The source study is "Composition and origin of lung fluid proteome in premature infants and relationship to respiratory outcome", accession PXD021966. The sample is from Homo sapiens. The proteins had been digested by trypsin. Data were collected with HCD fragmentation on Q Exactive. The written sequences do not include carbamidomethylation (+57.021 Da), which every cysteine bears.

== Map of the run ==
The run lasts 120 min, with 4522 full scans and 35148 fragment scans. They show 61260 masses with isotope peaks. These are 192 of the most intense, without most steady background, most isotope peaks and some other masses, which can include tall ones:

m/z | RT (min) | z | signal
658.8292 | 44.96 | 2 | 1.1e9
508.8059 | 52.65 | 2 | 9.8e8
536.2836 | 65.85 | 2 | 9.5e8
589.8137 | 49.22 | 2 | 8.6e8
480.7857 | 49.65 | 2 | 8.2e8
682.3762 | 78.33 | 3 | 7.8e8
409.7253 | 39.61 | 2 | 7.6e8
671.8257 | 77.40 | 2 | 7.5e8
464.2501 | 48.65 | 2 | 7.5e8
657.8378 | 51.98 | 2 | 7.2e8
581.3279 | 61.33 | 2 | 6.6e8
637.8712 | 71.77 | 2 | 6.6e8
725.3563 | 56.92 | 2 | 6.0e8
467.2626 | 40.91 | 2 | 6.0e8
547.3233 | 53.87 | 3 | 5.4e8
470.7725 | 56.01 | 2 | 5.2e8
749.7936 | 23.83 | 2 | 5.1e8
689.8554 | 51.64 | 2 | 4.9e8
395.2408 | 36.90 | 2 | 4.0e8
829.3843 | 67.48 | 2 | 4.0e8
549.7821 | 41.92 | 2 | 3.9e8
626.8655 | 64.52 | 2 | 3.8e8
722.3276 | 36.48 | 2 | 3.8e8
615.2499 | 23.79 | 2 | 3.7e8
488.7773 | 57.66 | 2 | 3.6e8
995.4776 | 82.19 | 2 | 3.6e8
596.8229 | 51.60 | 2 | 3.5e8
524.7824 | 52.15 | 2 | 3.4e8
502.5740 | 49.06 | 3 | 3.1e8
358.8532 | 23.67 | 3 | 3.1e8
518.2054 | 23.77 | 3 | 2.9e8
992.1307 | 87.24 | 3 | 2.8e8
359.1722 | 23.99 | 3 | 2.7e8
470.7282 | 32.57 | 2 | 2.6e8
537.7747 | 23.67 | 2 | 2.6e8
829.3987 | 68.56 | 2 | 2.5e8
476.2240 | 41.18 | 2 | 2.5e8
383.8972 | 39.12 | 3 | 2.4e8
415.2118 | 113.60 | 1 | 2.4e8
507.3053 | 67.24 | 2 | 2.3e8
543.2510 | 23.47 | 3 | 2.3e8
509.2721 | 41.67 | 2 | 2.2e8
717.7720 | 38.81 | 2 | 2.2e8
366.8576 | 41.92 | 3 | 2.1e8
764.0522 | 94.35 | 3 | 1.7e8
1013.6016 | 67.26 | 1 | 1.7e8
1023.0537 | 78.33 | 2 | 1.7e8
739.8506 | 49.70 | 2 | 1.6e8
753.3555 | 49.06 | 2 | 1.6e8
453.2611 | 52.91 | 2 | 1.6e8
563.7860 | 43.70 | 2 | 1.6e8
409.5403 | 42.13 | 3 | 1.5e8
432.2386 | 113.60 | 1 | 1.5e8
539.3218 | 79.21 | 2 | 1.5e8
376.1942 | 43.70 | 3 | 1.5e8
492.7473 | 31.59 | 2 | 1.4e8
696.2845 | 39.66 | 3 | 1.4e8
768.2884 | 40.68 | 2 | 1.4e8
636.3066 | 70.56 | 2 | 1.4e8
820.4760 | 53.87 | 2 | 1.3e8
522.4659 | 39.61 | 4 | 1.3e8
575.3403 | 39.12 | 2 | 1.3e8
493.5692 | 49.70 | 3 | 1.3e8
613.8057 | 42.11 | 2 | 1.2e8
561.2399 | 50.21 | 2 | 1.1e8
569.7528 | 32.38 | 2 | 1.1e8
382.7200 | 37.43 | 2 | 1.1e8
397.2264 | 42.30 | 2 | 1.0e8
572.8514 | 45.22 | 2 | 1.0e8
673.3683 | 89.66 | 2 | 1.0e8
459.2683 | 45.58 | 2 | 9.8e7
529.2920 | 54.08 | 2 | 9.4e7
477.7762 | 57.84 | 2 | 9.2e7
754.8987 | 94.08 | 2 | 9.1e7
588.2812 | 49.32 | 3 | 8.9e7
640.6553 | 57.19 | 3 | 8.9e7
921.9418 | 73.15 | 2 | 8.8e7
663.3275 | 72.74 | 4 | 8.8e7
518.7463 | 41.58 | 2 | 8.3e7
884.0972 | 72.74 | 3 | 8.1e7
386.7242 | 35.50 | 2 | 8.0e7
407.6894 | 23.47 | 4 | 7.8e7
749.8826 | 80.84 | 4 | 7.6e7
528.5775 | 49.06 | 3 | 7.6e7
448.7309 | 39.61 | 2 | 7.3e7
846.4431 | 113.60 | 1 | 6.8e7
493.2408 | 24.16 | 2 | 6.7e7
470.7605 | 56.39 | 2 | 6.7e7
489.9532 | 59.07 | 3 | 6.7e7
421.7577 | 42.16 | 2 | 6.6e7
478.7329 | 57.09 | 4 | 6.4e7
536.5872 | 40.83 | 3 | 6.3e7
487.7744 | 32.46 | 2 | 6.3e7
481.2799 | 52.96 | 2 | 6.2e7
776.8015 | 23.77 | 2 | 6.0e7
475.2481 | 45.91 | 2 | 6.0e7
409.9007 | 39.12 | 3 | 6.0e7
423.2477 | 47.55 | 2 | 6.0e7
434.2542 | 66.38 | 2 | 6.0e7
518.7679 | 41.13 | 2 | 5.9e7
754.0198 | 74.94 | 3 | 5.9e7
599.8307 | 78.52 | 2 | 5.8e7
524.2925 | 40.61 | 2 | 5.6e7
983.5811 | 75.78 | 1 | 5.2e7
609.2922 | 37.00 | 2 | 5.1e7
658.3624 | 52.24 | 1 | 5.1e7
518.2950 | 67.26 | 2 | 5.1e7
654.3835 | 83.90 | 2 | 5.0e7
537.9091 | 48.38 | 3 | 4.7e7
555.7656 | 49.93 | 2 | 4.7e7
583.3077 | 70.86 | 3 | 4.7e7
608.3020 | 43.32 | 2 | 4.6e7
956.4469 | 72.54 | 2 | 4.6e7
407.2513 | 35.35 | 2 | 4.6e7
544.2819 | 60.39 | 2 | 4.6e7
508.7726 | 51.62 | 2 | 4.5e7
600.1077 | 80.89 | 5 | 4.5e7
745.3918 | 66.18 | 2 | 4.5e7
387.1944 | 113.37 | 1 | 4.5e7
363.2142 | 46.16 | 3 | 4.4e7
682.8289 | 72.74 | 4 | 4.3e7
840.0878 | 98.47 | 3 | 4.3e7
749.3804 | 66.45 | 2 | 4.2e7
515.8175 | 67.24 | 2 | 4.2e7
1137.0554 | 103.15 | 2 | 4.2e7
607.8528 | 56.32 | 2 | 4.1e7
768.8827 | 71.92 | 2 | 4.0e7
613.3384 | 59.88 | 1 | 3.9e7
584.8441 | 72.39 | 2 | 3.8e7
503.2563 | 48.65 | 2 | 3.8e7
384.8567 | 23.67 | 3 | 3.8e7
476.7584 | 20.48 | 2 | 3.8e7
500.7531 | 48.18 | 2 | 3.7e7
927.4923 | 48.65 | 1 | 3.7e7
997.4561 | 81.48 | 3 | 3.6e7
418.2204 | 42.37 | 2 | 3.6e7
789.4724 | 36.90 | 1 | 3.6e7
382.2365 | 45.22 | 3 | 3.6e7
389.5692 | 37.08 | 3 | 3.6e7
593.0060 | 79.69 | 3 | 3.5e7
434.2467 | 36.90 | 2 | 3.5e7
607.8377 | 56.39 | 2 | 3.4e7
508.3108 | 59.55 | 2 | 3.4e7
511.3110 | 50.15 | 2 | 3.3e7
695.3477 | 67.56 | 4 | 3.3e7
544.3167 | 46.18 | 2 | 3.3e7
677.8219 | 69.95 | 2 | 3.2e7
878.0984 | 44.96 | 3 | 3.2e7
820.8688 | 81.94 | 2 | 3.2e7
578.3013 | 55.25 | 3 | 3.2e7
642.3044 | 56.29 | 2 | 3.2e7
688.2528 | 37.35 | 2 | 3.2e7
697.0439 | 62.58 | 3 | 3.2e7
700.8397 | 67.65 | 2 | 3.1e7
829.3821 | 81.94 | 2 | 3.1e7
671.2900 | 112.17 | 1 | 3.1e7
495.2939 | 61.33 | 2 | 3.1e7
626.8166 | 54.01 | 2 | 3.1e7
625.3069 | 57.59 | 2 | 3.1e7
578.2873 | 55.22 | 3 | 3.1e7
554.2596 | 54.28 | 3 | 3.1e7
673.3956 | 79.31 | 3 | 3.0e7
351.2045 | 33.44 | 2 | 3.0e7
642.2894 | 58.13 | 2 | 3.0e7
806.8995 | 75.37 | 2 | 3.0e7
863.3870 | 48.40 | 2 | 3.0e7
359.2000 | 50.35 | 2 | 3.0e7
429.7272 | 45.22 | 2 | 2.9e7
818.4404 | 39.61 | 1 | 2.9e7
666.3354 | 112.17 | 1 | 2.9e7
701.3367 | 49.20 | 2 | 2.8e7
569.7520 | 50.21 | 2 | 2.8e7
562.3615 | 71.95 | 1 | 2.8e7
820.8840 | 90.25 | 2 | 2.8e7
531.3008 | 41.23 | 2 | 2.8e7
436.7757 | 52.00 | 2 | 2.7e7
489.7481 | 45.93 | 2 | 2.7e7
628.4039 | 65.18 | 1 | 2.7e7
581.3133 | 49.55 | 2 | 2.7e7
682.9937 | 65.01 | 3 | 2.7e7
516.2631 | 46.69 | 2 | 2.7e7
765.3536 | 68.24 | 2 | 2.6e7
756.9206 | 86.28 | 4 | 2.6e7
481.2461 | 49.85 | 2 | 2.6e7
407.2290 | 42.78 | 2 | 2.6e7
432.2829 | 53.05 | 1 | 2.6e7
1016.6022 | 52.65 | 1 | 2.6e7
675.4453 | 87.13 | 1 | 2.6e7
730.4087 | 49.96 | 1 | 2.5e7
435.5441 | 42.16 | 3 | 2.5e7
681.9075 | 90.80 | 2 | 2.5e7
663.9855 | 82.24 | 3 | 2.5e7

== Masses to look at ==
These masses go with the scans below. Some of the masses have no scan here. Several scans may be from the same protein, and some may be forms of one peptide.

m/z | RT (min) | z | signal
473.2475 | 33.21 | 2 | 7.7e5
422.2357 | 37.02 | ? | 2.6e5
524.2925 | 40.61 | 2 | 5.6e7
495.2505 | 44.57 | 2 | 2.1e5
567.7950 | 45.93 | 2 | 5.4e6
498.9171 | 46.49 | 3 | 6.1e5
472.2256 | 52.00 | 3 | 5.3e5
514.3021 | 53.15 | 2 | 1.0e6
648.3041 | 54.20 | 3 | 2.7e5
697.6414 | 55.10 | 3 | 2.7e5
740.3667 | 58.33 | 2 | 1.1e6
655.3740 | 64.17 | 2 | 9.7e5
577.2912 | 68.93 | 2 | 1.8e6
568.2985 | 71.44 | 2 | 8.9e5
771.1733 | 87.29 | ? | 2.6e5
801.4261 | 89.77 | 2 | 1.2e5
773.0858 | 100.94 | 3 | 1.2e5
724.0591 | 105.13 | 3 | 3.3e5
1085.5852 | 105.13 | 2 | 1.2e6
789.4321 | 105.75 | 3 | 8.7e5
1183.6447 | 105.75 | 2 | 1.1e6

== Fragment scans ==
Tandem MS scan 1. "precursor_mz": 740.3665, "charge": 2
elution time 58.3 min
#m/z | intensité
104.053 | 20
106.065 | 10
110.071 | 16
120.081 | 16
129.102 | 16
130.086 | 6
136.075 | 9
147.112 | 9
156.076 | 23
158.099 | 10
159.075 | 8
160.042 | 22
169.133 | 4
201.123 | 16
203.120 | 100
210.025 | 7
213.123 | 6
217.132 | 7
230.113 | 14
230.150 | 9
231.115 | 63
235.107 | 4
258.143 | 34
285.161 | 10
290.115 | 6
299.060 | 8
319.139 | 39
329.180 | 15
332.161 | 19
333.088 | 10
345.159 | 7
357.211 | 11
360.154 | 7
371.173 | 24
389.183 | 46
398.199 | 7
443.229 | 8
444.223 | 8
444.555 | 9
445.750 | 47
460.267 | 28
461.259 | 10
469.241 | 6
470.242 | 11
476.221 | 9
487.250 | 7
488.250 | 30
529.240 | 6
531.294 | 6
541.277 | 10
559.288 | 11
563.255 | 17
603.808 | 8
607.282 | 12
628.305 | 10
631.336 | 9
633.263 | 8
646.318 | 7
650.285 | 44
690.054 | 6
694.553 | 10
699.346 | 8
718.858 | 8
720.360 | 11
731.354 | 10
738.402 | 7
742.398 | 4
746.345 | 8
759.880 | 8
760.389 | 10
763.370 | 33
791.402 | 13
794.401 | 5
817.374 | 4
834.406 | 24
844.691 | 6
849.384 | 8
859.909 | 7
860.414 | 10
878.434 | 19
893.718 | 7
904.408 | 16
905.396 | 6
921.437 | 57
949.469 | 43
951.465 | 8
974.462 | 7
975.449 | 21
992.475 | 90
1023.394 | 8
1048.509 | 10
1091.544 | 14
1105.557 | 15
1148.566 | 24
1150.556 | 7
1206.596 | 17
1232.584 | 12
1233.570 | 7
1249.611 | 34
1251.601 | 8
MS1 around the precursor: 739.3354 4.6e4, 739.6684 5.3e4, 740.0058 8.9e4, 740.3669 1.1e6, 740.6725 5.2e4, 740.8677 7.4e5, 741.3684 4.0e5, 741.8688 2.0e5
Assigned peaks:
- 104.053: imm. M
- 110.071: imm. H
- 136.075: imm. Y
- 156.076: y1
- 159.075: internal TG
- 201.123: internal VT
- 203.120: a2
- 230.113: internal ASA
- 231.115: b2
- 258.143: internal VTG
- 319.139: y2
- 329.180: internal TGVA
- 332.161: b3
- 357.211: internal VTGV
- 371.173: b4-18
- 389.183: b4
- 470.242: b5-18
- 476.221: y3
- 488.250: b5
- 531.294: a6
- 541.277: b6-18
- 559.288: b6
- 563.255: y4
- 628.305: b7-18
- 633.263: y5-17
- 646.318: b7
- 650.285: y5
- 699.346: b8-18
- 731.354: precursor-18^2
- 746.345: y6-17
- 763.370: y6
- 817.374: y7-17
- 834.406: y7
- 904.408: y8-17
- 921.437: y8
- 974.462: y9-18
- 975.449: y9-17
- 992.475: y9
- 1091.544: y10
- 1148.566: y11
- 1232.584: y12-17
- 1249.611: y12
Interpretation: MVTGVASALSSR(cit)YH
How sure: fairly confident, 90%

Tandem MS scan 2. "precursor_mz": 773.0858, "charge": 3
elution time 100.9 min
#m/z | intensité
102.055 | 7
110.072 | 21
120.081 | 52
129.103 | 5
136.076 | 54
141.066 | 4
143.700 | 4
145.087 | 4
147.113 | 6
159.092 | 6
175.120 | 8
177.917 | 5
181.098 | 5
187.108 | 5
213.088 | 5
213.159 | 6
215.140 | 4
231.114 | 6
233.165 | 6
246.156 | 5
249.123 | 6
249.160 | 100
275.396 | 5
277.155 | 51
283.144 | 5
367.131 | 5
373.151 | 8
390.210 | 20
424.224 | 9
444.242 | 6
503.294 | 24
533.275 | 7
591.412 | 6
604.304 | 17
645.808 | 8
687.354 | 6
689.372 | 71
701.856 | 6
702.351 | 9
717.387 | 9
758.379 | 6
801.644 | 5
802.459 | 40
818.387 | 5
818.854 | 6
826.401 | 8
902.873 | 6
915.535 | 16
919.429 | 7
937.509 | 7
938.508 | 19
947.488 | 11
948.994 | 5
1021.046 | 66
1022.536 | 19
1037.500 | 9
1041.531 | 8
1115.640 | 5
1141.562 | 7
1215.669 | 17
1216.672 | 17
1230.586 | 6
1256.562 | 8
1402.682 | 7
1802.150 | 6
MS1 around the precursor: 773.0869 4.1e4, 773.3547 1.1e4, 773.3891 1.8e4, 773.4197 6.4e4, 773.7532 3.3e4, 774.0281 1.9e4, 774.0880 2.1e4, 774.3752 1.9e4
Assigned peaks:
- 102.055: imm. E
- 110.072: imm. H
- 120.081: imm. F
- 136.076: imm. Y
- 159.092: imm. W
- 175.120: y1
- 215.140: internal IT
- 249.160: a2
- 277.155: b2
- 390.210: y3
- 424.224: b3
- 503.294: y4
- 689.372: y5
- 701.856: b12^2
- 702.351: b12^2 iso1
- 802.459: y6
- 915.535: y7
- 938.508: y16-18^2
- 1021.046: y17^2
- 1215.669: y10
- 1216.672: y10 iso1
- 1402.682: b12
Interpretation: YIFIDEAHITQALIWLSQR
How sure: confident, 99%

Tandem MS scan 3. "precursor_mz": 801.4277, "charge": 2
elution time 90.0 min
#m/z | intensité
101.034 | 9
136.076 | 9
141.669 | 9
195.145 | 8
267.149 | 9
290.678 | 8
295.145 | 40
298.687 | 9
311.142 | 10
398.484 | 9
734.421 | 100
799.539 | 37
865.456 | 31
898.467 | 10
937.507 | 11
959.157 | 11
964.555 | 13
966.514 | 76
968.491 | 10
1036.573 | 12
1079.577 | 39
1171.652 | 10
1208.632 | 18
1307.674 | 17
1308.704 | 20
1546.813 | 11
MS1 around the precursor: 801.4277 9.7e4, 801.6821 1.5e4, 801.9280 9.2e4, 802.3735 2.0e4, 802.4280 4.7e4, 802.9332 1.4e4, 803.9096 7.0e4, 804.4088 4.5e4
Assigned peaks:
- 136.076: imm. Y
- 267.149: a2
- 295.145: b2
- 734.421: y6
- 865.456: y7
- 966.514: y8
- 1079.577: y9
- 1208.632: y10
Interpretation: FFVELTMPYSVIR
How sure: confident, 99%

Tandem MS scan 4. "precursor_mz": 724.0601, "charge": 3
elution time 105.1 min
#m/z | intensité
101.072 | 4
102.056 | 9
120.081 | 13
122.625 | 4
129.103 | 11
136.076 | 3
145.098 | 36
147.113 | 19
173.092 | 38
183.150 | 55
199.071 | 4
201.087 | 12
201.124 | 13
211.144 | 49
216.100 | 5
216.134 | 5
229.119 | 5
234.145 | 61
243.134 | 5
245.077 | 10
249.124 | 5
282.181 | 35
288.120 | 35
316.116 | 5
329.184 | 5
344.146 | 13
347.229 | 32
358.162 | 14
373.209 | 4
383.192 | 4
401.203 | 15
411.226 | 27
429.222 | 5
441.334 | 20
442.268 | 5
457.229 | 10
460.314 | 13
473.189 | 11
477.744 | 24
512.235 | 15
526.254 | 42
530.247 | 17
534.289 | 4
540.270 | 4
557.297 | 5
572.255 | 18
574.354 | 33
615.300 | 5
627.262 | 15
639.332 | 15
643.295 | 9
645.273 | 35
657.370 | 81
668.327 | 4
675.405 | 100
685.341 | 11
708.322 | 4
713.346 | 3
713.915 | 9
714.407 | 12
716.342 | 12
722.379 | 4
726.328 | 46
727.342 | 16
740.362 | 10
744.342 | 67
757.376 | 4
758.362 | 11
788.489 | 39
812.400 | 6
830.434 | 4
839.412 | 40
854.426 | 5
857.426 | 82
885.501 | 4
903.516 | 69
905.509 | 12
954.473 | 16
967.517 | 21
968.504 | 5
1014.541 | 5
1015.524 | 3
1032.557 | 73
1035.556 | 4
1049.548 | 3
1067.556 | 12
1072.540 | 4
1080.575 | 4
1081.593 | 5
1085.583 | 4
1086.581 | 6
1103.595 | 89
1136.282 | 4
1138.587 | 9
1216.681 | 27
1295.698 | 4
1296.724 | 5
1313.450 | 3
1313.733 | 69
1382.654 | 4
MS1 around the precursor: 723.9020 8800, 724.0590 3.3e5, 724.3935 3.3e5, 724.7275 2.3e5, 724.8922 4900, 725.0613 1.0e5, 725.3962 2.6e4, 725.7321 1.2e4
Assigned peaks:
- 102.056: imm. E
- 129.103: y1-18
- 145.098: a2
- 147.113: y1
- 173.092: b2
- 183.150: internal LP-28
- 201.087: internal AE
- 201.124: internal LS
- 211.144: internal LP
- 216.100: internal TN
- 216.134: y2-18
- 229.119: internal DL
- 234.145: y2
- 243.134: internal LE
- 245.077: internal ED
- 282.181: internal PLA
- 288.120: b3
- 316.116: internal AED
- 329.184: internal ITN
- 344.146: internal EDV
- 347.229: y3
- 358.162: internal DLE
- 373.209: a4
- 383.192: b4-18
- 401.203: b4
- 411.226: internal PLAE
- 442.268: internal ITNI
- 457.229: internal LEDV
- 460.314: y4
- 473.189: internal DLED
- 512.235: b5-18
- 526.254: internal PLAED
- 530.247: b5
- 574.354: y5
- 627.262: b6-18
- 639.332: internal PLAEDI
- 645.273: b6
- 657.370: y12^2
- 675.405: y6
- 713.915: y13^2
- 716.342: a7
- 726.328: b7-18
- 744.342: b7
- 788.489: y7
- 839.412: b8-18
- 857.426: b8
- 885.501: y8-18
- 903.516: y8
- 954.473: b9
- 1014.541: y9-18
- 1015.524: y9-17
- 1032.557: y9
- 1049.548: b10-18
- 1067.556: b10
- 1085.583: y10-18
- 1103.595: y10
- 1216.681: y11
- 1313.733: y12
Interpretation: TADLEDVLPLAEDITNILSK
How sure: confident, 99%

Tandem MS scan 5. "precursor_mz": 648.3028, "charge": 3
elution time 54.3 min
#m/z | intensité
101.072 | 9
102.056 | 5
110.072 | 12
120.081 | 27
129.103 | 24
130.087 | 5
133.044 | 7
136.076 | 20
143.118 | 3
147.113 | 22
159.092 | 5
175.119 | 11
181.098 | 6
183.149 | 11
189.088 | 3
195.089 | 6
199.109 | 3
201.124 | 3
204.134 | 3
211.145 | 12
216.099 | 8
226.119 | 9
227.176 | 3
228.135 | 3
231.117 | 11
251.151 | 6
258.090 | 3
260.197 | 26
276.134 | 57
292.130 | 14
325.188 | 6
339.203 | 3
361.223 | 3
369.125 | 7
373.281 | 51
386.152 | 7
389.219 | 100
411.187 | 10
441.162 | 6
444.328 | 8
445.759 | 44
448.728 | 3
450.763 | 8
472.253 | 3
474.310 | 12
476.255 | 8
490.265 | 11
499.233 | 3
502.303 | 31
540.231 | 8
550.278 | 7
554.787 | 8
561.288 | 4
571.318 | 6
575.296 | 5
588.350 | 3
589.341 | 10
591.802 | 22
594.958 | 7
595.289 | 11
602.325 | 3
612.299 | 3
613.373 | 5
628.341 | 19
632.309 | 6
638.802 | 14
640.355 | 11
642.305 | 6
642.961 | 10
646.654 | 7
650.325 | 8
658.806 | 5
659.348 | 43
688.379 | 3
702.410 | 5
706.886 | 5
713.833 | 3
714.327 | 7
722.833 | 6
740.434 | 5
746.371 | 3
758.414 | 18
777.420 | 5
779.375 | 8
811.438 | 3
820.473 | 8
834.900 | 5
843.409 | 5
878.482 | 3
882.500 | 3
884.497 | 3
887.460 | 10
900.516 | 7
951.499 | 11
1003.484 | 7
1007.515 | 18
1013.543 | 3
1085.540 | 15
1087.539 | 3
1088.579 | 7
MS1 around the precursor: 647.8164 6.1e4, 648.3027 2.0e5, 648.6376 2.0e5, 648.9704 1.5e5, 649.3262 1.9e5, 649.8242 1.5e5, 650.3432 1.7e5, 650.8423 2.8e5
Assigned peaks:
- 101.072: imm. Q
- 102.056: imm. E
- 110.072: imm. H
- 133.044: a1
- 136.076: imm. Y
- 175.119: y1
- 258.090: b2
- 369.125: b3-17
- 386.152: b3
- 448.728: y8^2
- 499.233: b4
- 571.318: y5
- 594.958: y15^3
- 595.289: y15^3 iso1
- 628.341: y6
- 642.305: precursor-18^3
- 658.806: y11^2
- 713.833: y12-18^2
- 714.327: y12-17^2
- 722.833: y12^2
- 779.375: y13^2
- 834.900: y14-17^2
- 843.409: y14^2
Interpretation: CPQLQQYEMHGPEGLR
How sure: fairly confident, 85%
Other possibilities: other - doubtful, 15%

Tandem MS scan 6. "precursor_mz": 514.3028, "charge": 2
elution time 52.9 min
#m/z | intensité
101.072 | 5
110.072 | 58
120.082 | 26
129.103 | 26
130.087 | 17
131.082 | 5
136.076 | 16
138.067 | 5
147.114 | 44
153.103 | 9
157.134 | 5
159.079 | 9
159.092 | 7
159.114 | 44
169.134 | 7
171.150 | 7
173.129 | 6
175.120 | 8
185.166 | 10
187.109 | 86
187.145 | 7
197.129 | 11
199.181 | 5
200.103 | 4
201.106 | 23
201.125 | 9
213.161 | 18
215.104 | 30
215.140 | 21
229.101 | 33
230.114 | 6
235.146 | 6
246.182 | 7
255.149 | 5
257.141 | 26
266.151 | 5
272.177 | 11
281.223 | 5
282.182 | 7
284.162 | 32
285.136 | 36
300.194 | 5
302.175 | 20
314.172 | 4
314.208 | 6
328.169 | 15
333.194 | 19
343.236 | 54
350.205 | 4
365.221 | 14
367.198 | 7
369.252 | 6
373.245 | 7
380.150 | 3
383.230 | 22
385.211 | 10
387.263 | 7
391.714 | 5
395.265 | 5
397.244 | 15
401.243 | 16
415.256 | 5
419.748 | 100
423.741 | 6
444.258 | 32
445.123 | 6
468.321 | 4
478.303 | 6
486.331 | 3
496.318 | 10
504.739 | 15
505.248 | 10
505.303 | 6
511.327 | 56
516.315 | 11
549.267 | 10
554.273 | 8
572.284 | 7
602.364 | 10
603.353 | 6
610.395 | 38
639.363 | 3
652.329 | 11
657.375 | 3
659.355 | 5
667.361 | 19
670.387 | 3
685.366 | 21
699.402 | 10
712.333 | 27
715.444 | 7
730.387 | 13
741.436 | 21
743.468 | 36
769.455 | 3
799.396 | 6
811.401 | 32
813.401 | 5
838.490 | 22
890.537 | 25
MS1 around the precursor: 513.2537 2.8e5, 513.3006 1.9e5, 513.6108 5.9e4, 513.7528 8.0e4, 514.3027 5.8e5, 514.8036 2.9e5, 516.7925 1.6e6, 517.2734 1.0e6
Assigned peaks:
- 110.072: imm. H
- 120.082: imm. F
- 129.103: y1-18
- 130.087: y1-17
- 147.114: y1
- 246.182: y2
- 257.141: a2
- 272.177: y5^2
- 285.136: b2
- 314.208: internal ISI
- 343.236: y3
- 391.714: b7^2
- 397.244: internal SIPV
- 401.243: internal SISI
- 505.303: precursor-18^2
- 554.273: b5-18
- 572.284: b5
- 657.375: a6
- 667.361: b6-18
- 685.366: b6
- 743.468: y7
- 890.537: y8
Interpretation: HFSISIPVK
How sure: confident, 99%

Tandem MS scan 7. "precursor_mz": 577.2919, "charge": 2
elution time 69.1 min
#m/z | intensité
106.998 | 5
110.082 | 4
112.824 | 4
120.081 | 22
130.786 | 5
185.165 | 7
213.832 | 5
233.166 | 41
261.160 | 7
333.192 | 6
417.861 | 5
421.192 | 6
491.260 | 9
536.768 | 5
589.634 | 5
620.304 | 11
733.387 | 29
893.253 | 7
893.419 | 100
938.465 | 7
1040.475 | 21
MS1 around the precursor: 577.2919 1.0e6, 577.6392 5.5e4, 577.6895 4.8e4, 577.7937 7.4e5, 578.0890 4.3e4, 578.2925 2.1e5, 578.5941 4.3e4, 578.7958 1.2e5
Assigned peaks:
- 120.081: imm. F
- 233.166: a2
- 261.160: b2
- 333.192: y2
- 421.192: b3
- 491.260: y4
- 620.304: y5
- 733.387: y6
- 893.419: y7
Interpretation: LFCLESAWK
How sure: confident, 99%

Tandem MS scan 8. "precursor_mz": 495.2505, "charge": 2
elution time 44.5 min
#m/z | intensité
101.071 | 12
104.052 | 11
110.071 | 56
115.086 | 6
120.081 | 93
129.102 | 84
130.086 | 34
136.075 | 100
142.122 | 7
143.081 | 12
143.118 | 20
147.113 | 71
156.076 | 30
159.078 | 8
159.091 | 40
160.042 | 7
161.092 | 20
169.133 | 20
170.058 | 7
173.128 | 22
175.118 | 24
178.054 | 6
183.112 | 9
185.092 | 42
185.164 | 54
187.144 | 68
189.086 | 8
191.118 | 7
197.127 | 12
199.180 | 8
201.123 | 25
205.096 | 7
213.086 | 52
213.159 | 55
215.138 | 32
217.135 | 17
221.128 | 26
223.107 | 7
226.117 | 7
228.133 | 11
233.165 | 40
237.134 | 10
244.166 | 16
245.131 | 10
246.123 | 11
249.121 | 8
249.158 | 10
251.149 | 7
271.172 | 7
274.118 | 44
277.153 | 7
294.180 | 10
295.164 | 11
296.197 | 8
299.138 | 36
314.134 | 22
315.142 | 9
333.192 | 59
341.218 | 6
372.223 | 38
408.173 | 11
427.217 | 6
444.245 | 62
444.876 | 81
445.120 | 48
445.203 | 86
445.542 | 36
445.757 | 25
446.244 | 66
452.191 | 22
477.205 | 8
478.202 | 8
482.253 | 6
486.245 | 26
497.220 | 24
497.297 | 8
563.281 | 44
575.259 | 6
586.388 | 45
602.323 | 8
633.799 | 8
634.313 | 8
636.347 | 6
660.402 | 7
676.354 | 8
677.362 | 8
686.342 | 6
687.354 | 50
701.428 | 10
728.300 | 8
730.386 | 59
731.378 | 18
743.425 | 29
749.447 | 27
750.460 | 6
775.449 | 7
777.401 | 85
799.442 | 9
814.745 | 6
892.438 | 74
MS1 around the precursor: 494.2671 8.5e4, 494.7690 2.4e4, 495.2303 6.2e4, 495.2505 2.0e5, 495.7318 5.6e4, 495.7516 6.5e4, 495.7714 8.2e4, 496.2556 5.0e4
Assigned peaks:
- 129.102: y1-18
- 130.086: y1-17
- 147.113: y1
- 159.091: imm. W
- 185.092: a2
- 213.086: b2
- 314.134: b3
- 333.192: y2
- 427.217: b4
- 445.203: y3-17
- 486.245: precursor-18^2
- 563.281: y4
- 892.438: y7
Interpretation: PDTITEWK
How sure: confident, 99%

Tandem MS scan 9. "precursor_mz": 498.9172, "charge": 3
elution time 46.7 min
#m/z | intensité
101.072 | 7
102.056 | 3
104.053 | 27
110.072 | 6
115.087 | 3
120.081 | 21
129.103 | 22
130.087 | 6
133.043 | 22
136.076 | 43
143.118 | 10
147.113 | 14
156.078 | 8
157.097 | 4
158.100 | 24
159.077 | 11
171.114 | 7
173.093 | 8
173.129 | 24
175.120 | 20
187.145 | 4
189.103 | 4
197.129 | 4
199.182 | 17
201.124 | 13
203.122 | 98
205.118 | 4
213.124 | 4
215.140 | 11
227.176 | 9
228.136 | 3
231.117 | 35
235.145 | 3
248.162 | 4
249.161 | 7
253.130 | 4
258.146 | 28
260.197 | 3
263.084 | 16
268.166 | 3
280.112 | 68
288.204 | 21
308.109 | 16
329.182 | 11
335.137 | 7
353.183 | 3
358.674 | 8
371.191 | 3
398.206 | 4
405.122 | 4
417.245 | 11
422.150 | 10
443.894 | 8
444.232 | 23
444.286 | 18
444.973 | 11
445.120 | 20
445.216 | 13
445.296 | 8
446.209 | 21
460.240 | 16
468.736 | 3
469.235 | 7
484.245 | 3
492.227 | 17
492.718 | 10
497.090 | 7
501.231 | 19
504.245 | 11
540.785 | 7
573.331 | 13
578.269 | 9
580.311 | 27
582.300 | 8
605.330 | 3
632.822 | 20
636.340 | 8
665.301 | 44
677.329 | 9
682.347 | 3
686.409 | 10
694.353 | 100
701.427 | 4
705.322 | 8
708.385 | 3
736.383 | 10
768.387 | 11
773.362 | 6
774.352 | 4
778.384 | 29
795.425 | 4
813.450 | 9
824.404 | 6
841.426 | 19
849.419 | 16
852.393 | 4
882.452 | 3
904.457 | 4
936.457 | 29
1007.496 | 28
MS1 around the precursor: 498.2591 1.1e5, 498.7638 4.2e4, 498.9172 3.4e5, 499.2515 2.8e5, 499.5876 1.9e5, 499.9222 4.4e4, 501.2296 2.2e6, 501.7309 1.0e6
Compared with scan 1, this peptide measures about 15.01 Da heavier. The peaks in common include scan 1's b2. Moved by the same mass: that scan's y4 to 578.269, y5 to 665.301, y6 to 778.384, y7 to 849.419, y8 to 936.457.
Assigned peaks:
- 104.053: imm. M
- 110.072: imm. H
- 136.076: imm. Y
- 203.122: a2
- 228.136: internal GVA
- 231.117: b2
- 258.146: internal VTG
- 329.182: internal TGVA
- 335.137: y2
- 468.736: y8^2
- 504.245: y9^2
- 578.269: y4
- 582.300: y11^2
- 632.822: y12^2
- 665.301: y5
- 682.347: y13^2
- 778.384: y6
- 849.419: y7
- 936.457: y8
- 1007.496: y9
Interpretation: MVTGVASALSSRYH(ox)
How sure: tentative, 55%
Other possibilities: other - tentative, 45%

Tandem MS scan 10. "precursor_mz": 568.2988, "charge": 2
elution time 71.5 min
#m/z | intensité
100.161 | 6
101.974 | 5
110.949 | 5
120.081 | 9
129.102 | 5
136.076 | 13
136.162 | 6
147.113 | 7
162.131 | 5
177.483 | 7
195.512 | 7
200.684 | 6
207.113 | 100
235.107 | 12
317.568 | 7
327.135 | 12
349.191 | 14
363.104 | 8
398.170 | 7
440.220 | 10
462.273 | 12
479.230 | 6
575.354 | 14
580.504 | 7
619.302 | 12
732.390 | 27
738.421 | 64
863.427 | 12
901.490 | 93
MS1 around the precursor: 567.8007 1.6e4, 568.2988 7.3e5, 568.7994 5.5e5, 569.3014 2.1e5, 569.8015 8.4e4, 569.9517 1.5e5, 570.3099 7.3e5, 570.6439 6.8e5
Assigned peaks:
- 120.081: imm. F
- 129.102: y1-18
- 136.076: imm. Y
- 147.113: y1
- 207.113: a2
- 235.107: b2
- 327.135: internal YY
- 349.191: y3
- 398.170: b3
- 440.220: internal YYL
- 462.273: y4
- 575.354: y5
- 738.421: y6
- 901.490: y7
Interpretation: SFYYLIMAK
How sure: confident, 99%

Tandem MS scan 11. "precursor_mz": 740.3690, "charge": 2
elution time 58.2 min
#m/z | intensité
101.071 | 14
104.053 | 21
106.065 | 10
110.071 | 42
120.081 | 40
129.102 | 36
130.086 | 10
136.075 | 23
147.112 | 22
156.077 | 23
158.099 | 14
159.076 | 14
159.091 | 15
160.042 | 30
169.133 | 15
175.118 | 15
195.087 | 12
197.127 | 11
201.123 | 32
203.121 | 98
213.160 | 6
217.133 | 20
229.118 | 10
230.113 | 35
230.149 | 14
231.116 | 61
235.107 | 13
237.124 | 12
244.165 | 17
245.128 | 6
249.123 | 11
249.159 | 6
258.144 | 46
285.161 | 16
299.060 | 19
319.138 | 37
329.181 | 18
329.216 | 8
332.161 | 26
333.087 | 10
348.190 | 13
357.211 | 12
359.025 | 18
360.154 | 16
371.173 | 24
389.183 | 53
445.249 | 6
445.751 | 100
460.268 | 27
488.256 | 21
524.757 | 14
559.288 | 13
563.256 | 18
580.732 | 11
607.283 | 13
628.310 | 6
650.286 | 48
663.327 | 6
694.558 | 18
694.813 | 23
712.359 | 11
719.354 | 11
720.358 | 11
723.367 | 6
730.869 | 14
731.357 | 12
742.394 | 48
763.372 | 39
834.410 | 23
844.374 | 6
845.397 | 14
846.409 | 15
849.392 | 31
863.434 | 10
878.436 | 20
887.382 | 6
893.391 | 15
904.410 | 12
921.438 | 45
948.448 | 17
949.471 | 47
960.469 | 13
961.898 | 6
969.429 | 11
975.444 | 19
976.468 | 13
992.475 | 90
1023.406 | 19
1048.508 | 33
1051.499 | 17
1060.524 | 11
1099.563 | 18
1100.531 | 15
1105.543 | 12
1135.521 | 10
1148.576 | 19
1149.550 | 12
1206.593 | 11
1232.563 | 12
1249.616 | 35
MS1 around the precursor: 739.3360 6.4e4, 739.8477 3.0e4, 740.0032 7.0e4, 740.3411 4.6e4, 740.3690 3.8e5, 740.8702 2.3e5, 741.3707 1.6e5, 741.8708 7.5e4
Same precursor as scan 1 and at about the same time. Recurring here: scan 1's y4, y5, y6, y7, y8, y9, y11 and y12.
Assigned peaks:
- 104.053: imm. M
- 110.071: imm. H
- 136.075: imm. Y
- 156.077: y1
- 203.121: a2
- 230.113: internal ASA
- 231.116: b2
- 258.144: internal VTG
- 319.138: y2
- 329.181: internal TGVA
- 332.161: b3
- 357.211: internal VTGV
- 371.173: b4-18
- 389.183: b4
- 488.256: b5
- 559.288: b6
- 563.256: y4
- 628.310: b7-18
- 650.286: y5
- 731.357: precursor-18^2
- 763.372: y6
- 834.410: y7
- 904.410: y8-17
- 921.438: y8
- 975.444: y9-17
- 992.475: y9
- 1148.576: y11
- 1249.616: y12
Interpretation: MVTGVASALSSR(cit)YH
How sure: fairly confident, 90%

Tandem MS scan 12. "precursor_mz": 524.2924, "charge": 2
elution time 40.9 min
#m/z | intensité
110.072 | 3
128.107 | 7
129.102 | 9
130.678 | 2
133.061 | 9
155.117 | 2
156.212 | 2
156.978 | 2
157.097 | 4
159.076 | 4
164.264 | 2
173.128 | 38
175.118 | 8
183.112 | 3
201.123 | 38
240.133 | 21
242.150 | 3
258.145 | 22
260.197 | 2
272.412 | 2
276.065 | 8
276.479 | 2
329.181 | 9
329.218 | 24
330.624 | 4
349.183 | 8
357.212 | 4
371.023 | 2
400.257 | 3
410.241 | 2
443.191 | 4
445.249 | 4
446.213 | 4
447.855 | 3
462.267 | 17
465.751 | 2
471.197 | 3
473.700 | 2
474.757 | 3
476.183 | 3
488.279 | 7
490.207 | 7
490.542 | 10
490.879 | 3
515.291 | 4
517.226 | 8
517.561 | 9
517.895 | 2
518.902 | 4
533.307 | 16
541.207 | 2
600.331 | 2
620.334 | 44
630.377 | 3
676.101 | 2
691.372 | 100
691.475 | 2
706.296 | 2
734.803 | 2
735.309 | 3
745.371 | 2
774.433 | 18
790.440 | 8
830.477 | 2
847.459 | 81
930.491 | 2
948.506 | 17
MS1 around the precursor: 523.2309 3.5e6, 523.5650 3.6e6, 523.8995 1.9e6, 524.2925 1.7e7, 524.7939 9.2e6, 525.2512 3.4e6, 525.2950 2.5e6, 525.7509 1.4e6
Assigned peaks:
- 129.102: internal GV-28
- 157.097: internal GV
- 159.076: internal TG
- 173.128: a2
- 175.118: y1
- 183.112: b2-18
- 201.123: b2
- 240.133: b3-18
- 258.145: b3
- 329.181: internal TGVA
- 329.218: a4
- 349.183: y3
- 357.212: b4
- 410.241: b5-18
- 462.267: y4
- 465.751: y10-18^2
- 474.757: y10^2
- 533.307: y5
- 620.334: y6
- 691.372: y7
- 790.440: y8
- 847.459: y9
- 930.491: y10-18
- 948.506: y10
Interpretation: VTGVASALSSR
How sure: confident, 99%

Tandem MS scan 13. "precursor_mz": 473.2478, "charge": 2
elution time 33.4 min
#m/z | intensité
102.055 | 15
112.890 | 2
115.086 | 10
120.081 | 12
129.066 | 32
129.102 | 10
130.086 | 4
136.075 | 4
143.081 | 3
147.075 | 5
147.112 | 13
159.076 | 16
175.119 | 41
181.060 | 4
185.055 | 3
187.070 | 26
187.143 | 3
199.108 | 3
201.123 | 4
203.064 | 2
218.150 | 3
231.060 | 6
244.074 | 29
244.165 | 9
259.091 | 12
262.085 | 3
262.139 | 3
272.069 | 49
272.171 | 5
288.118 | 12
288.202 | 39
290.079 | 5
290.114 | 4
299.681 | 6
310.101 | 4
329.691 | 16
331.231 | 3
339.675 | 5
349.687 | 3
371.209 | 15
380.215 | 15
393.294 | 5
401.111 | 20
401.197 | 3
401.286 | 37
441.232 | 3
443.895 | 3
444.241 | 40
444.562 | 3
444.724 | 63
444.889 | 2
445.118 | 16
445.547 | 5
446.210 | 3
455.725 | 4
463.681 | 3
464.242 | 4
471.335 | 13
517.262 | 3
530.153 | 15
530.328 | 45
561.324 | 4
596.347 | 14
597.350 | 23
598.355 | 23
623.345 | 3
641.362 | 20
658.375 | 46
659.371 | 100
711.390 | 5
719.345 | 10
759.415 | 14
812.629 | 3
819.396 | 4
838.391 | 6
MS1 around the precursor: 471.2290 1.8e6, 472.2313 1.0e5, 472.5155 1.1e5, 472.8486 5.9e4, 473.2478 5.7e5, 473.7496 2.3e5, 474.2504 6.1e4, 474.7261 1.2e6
Assigned peaks:
- 102.055: imm. E
- 129.102: y1-18
- 130.086: y1-17
- 147.112: y1
- 159.076: a2
- 187.070: b2
- 201.123: y2-17
- 218.150: y2
- 288.118: b3
- 329.691: y6^2
- 331.231: y3
- 371.209: y7-18^2
- 380.215: y7^2
- 441.232: internal PTEL
- 464.242: precursor-18^2
- 561.324: y5
- 658.375: y6
- 759.415: y7
Interpretation: DATPTELAK
How sure: confident, 99%

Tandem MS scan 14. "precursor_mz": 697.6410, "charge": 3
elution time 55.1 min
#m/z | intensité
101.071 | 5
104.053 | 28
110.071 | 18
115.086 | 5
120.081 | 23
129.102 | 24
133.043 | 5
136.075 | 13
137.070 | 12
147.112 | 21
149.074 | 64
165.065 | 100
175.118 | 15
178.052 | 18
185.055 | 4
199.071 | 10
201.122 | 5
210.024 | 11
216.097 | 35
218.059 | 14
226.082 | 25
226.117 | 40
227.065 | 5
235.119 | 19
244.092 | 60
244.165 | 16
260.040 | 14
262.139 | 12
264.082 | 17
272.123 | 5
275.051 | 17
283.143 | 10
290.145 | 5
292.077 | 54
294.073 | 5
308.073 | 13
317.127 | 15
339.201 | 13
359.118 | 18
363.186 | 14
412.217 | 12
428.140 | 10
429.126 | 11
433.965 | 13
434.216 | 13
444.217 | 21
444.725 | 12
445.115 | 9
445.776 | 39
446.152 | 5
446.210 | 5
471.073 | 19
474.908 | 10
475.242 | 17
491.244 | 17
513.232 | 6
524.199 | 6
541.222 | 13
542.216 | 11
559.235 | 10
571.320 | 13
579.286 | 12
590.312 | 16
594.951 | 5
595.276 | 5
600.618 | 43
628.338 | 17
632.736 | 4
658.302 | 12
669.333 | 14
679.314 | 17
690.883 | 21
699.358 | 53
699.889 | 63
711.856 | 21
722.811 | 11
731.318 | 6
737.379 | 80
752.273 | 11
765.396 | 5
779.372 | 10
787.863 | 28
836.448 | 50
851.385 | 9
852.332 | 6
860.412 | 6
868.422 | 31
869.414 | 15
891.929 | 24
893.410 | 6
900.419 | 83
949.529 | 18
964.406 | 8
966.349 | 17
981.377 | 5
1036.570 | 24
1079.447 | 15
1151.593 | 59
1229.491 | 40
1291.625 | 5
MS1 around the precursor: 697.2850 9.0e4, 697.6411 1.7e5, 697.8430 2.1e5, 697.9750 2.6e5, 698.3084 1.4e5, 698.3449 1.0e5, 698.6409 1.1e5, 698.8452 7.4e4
Assigned peaks:
- 101.071: imm. Q
- 104.053: imm. M
- 110.071: imm. H
- 133.043: imm. C(cam)
- 136.075: imm. Y
- 175.118: y1
- 264.082: a2
- 292.077: b2
- 571.320: y5
- 600.618: y15^3
- 628.338: y6
- 722.811: y12-17^2
- 731.318: y12^2
- 765.396: y7
- 787.863: y13^2
- 868.422: y15-64^2
- 900.419: y15^2
Interpretation: MCPQLQ(deam)QYEM(ox)HGPEGLR
How sure: tentative, 45%
Other possibilities: MCPQLQQ(deam)YEM(ox)HGPEGLR - doubtful, 35%; other - doubtful, 20%
The fragments leave the site open.

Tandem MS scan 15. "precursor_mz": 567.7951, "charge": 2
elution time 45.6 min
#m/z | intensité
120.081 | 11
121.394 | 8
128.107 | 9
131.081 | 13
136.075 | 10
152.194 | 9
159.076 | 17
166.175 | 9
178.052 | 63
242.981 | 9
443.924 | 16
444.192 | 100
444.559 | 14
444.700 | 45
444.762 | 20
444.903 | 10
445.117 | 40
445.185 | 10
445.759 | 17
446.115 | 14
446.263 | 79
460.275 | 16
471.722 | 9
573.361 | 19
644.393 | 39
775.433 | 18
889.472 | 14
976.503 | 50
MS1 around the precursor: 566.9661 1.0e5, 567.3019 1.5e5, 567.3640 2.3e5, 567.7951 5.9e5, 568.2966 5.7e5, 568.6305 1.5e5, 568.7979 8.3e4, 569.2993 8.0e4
Assigned peaks:
- 131.081: a2
- 159.076: b2
- 460.275: y4
- 573.361: y5
- 644.393: y6
- 775.433: y7
- 889.472: y8
- 976.503: y9
Interpretation: SASNMAIVDVK
How sure: confident, 99%

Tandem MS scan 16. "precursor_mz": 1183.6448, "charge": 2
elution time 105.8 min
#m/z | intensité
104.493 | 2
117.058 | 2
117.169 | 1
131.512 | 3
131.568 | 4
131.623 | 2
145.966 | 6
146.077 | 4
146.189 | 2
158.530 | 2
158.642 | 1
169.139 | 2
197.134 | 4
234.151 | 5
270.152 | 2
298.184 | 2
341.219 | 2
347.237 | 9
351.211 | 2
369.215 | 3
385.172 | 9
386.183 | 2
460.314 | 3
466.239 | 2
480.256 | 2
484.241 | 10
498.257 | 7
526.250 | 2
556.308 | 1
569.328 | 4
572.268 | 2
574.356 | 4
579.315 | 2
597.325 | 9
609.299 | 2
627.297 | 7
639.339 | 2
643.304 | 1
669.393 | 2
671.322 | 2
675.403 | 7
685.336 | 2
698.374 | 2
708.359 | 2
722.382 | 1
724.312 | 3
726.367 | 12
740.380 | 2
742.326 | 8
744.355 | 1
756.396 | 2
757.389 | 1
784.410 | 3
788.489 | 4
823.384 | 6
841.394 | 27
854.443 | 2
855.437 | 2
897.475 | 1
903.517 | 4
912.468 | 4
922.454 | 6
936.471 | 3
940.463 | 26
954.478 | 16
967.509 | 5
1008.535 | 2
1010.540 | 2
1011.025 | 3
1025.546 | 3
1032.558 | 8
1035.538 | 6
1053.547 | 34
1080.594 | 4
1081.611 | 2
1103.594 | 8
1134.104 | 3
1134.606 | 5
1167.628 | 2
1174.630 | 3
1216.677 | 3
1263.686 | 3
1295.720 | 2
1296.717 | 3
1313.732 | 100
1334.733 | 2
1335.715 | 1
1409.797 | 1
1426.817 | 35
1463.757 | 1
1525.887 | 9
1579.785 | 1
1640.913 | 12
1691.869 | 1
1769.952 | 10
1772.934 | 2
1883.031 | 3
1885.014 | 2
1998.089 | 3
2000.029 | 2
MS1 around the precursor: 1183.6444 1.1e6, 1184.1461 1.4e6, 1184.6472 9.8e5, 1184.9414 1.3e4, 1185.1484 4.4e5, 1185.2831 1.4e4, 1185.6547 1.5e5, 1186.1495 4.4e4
Compared with scan 4, the neutral mass is about 196.12 Da heavier. The peaks in common include scan 4's y5, y6, y7, y8, y9, y10, y11 and y12. Moved by the same mass: that scan's b2 to 369.215 (b4 here), b3 to 484.241 (b5 here), b4 to 597.325 (b6 here), b5 to 726.367 (b7 here), b6 to 841.394 (b8 here).
Assigned peaks:
- 341.219: a4
- 369.215: b4
- 385.172: internal PTAD
- 460.314: y4
- 484.241: b5
- 498.257: internal PTADL
- 526.250: internal PLAED
- 569.328: a6
- 574.356: y5
- 579.315: b6-18
- 597.325: b6
- 627.297: internal PTADLE
- 639.339: internal PLAEDI
- 675.403: y6
- 698.374: a7
- 708.359: b7-18
- 726.367: b7
- 788.489: y7
- 823.384: b8-18
- 841.394: b8
- 903.517: y8
- 912.468: a9
- 922.454: b9-18
- 940.463: b9
- 1025.546: a10
- 1032.558: y9
- 1035.538: b10-18
- 1053.547: b10
- 1103.594: y10
- 1134.104: y21^2
- 1134.606: y21^2 iso1
- 1174.630: precursor-18^2
- 1216.677: y11
- 1263.686: b12
- 1295.720: y12-18
- 1296.717: y12-17
- 1313.732: y12
- 1334.733: b13
- 1409.797: y13-17
- 1426.817: y13
- 1463.757: b14
- 1525.887: y14
- 1640.913: y15
- 1691.869: b16
- 1769.952: y16
- 1883.031: y17
Interpretation: VPTADLEDVLPLAEDITNILSK
How sure: confident, 99%

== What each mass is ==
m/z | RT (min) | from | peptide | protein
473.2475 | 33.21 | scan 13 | DATPTELAK | GC
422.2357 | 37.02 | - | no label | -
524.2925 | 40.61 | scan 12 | VTGVASALSSR | HBG2 (or a close relative)
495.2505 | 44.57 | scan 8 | PDTITEWK | A2M (or a close relative)
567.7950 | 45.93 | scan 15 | SASNMAIVDVK | A2M
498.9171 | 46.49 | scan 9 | MVTGVASALSSRYH(ox) (uncertain) | HBG2 (or a close relative), if the peptide is right
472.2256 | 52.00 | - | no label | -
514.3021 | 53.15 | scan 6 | HFSISIPVK | A2M
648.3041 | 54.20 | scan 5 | CPQLQQYEMHGPEGLR | A2M
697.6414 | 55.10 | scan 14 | MCPQLQ(deam)QYEM(ox)HGPEGLR (only a guess) | A2M, if the peptide is right
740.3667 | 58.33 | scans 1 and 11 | MVTGVASALSSR(cit)YH | HBG2 (or a close relative)
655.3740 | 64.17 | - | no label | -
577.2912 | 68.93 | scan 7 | LFCLESAWK | A2M
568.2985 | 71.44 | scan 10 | SFYYLIMAK | A2M
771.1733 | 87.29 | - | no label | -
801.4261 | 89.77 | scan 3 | FFVELTMPYSVIR | A2M (or a close relative)
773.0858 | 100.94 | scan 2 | YIFIDEAHITQALIWLSQR | A2M
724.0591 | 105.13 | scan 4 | TADLEDVLPLAEDITNILSK | GC
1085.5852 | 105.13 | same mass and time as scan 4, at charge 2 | TADLEDVLPLAEDITNILSK | GC
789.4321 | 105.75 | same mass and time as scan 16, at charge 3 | VPTADLEDVLPLAEDITNILSK | GC
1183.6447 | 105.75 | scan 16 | VPTADLEDVLPLAEDITNILSK | GC

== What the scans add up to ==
- Scans 1, 11 and 12: 2 peptides of Hemoglobin subunit gamma-2 (HBG2, P69892). These scans cover residues 134-147 of its 147 residues. Scan 9 may belong here too.
- Scans 2, 3, 5, 6, 7, 8, 10 and 15: 8 peptides of Alpha-2-macroglobulin (A2M, P01023). These scans cover residues 494-502, 523-531, 689-704, 759-766, 792-804, 1055-1073, 1125-1133 and 1374-1384 of its 1474 residues. 2 of the peptides could also come from a close relative. Scan 14 may belong here too.
- Scans 4, 13 and 16: 3 peptides of Vitamin D-binding protein (GC, P02774). These scans cover residues 243-264 and 432-440 of its 474 residues.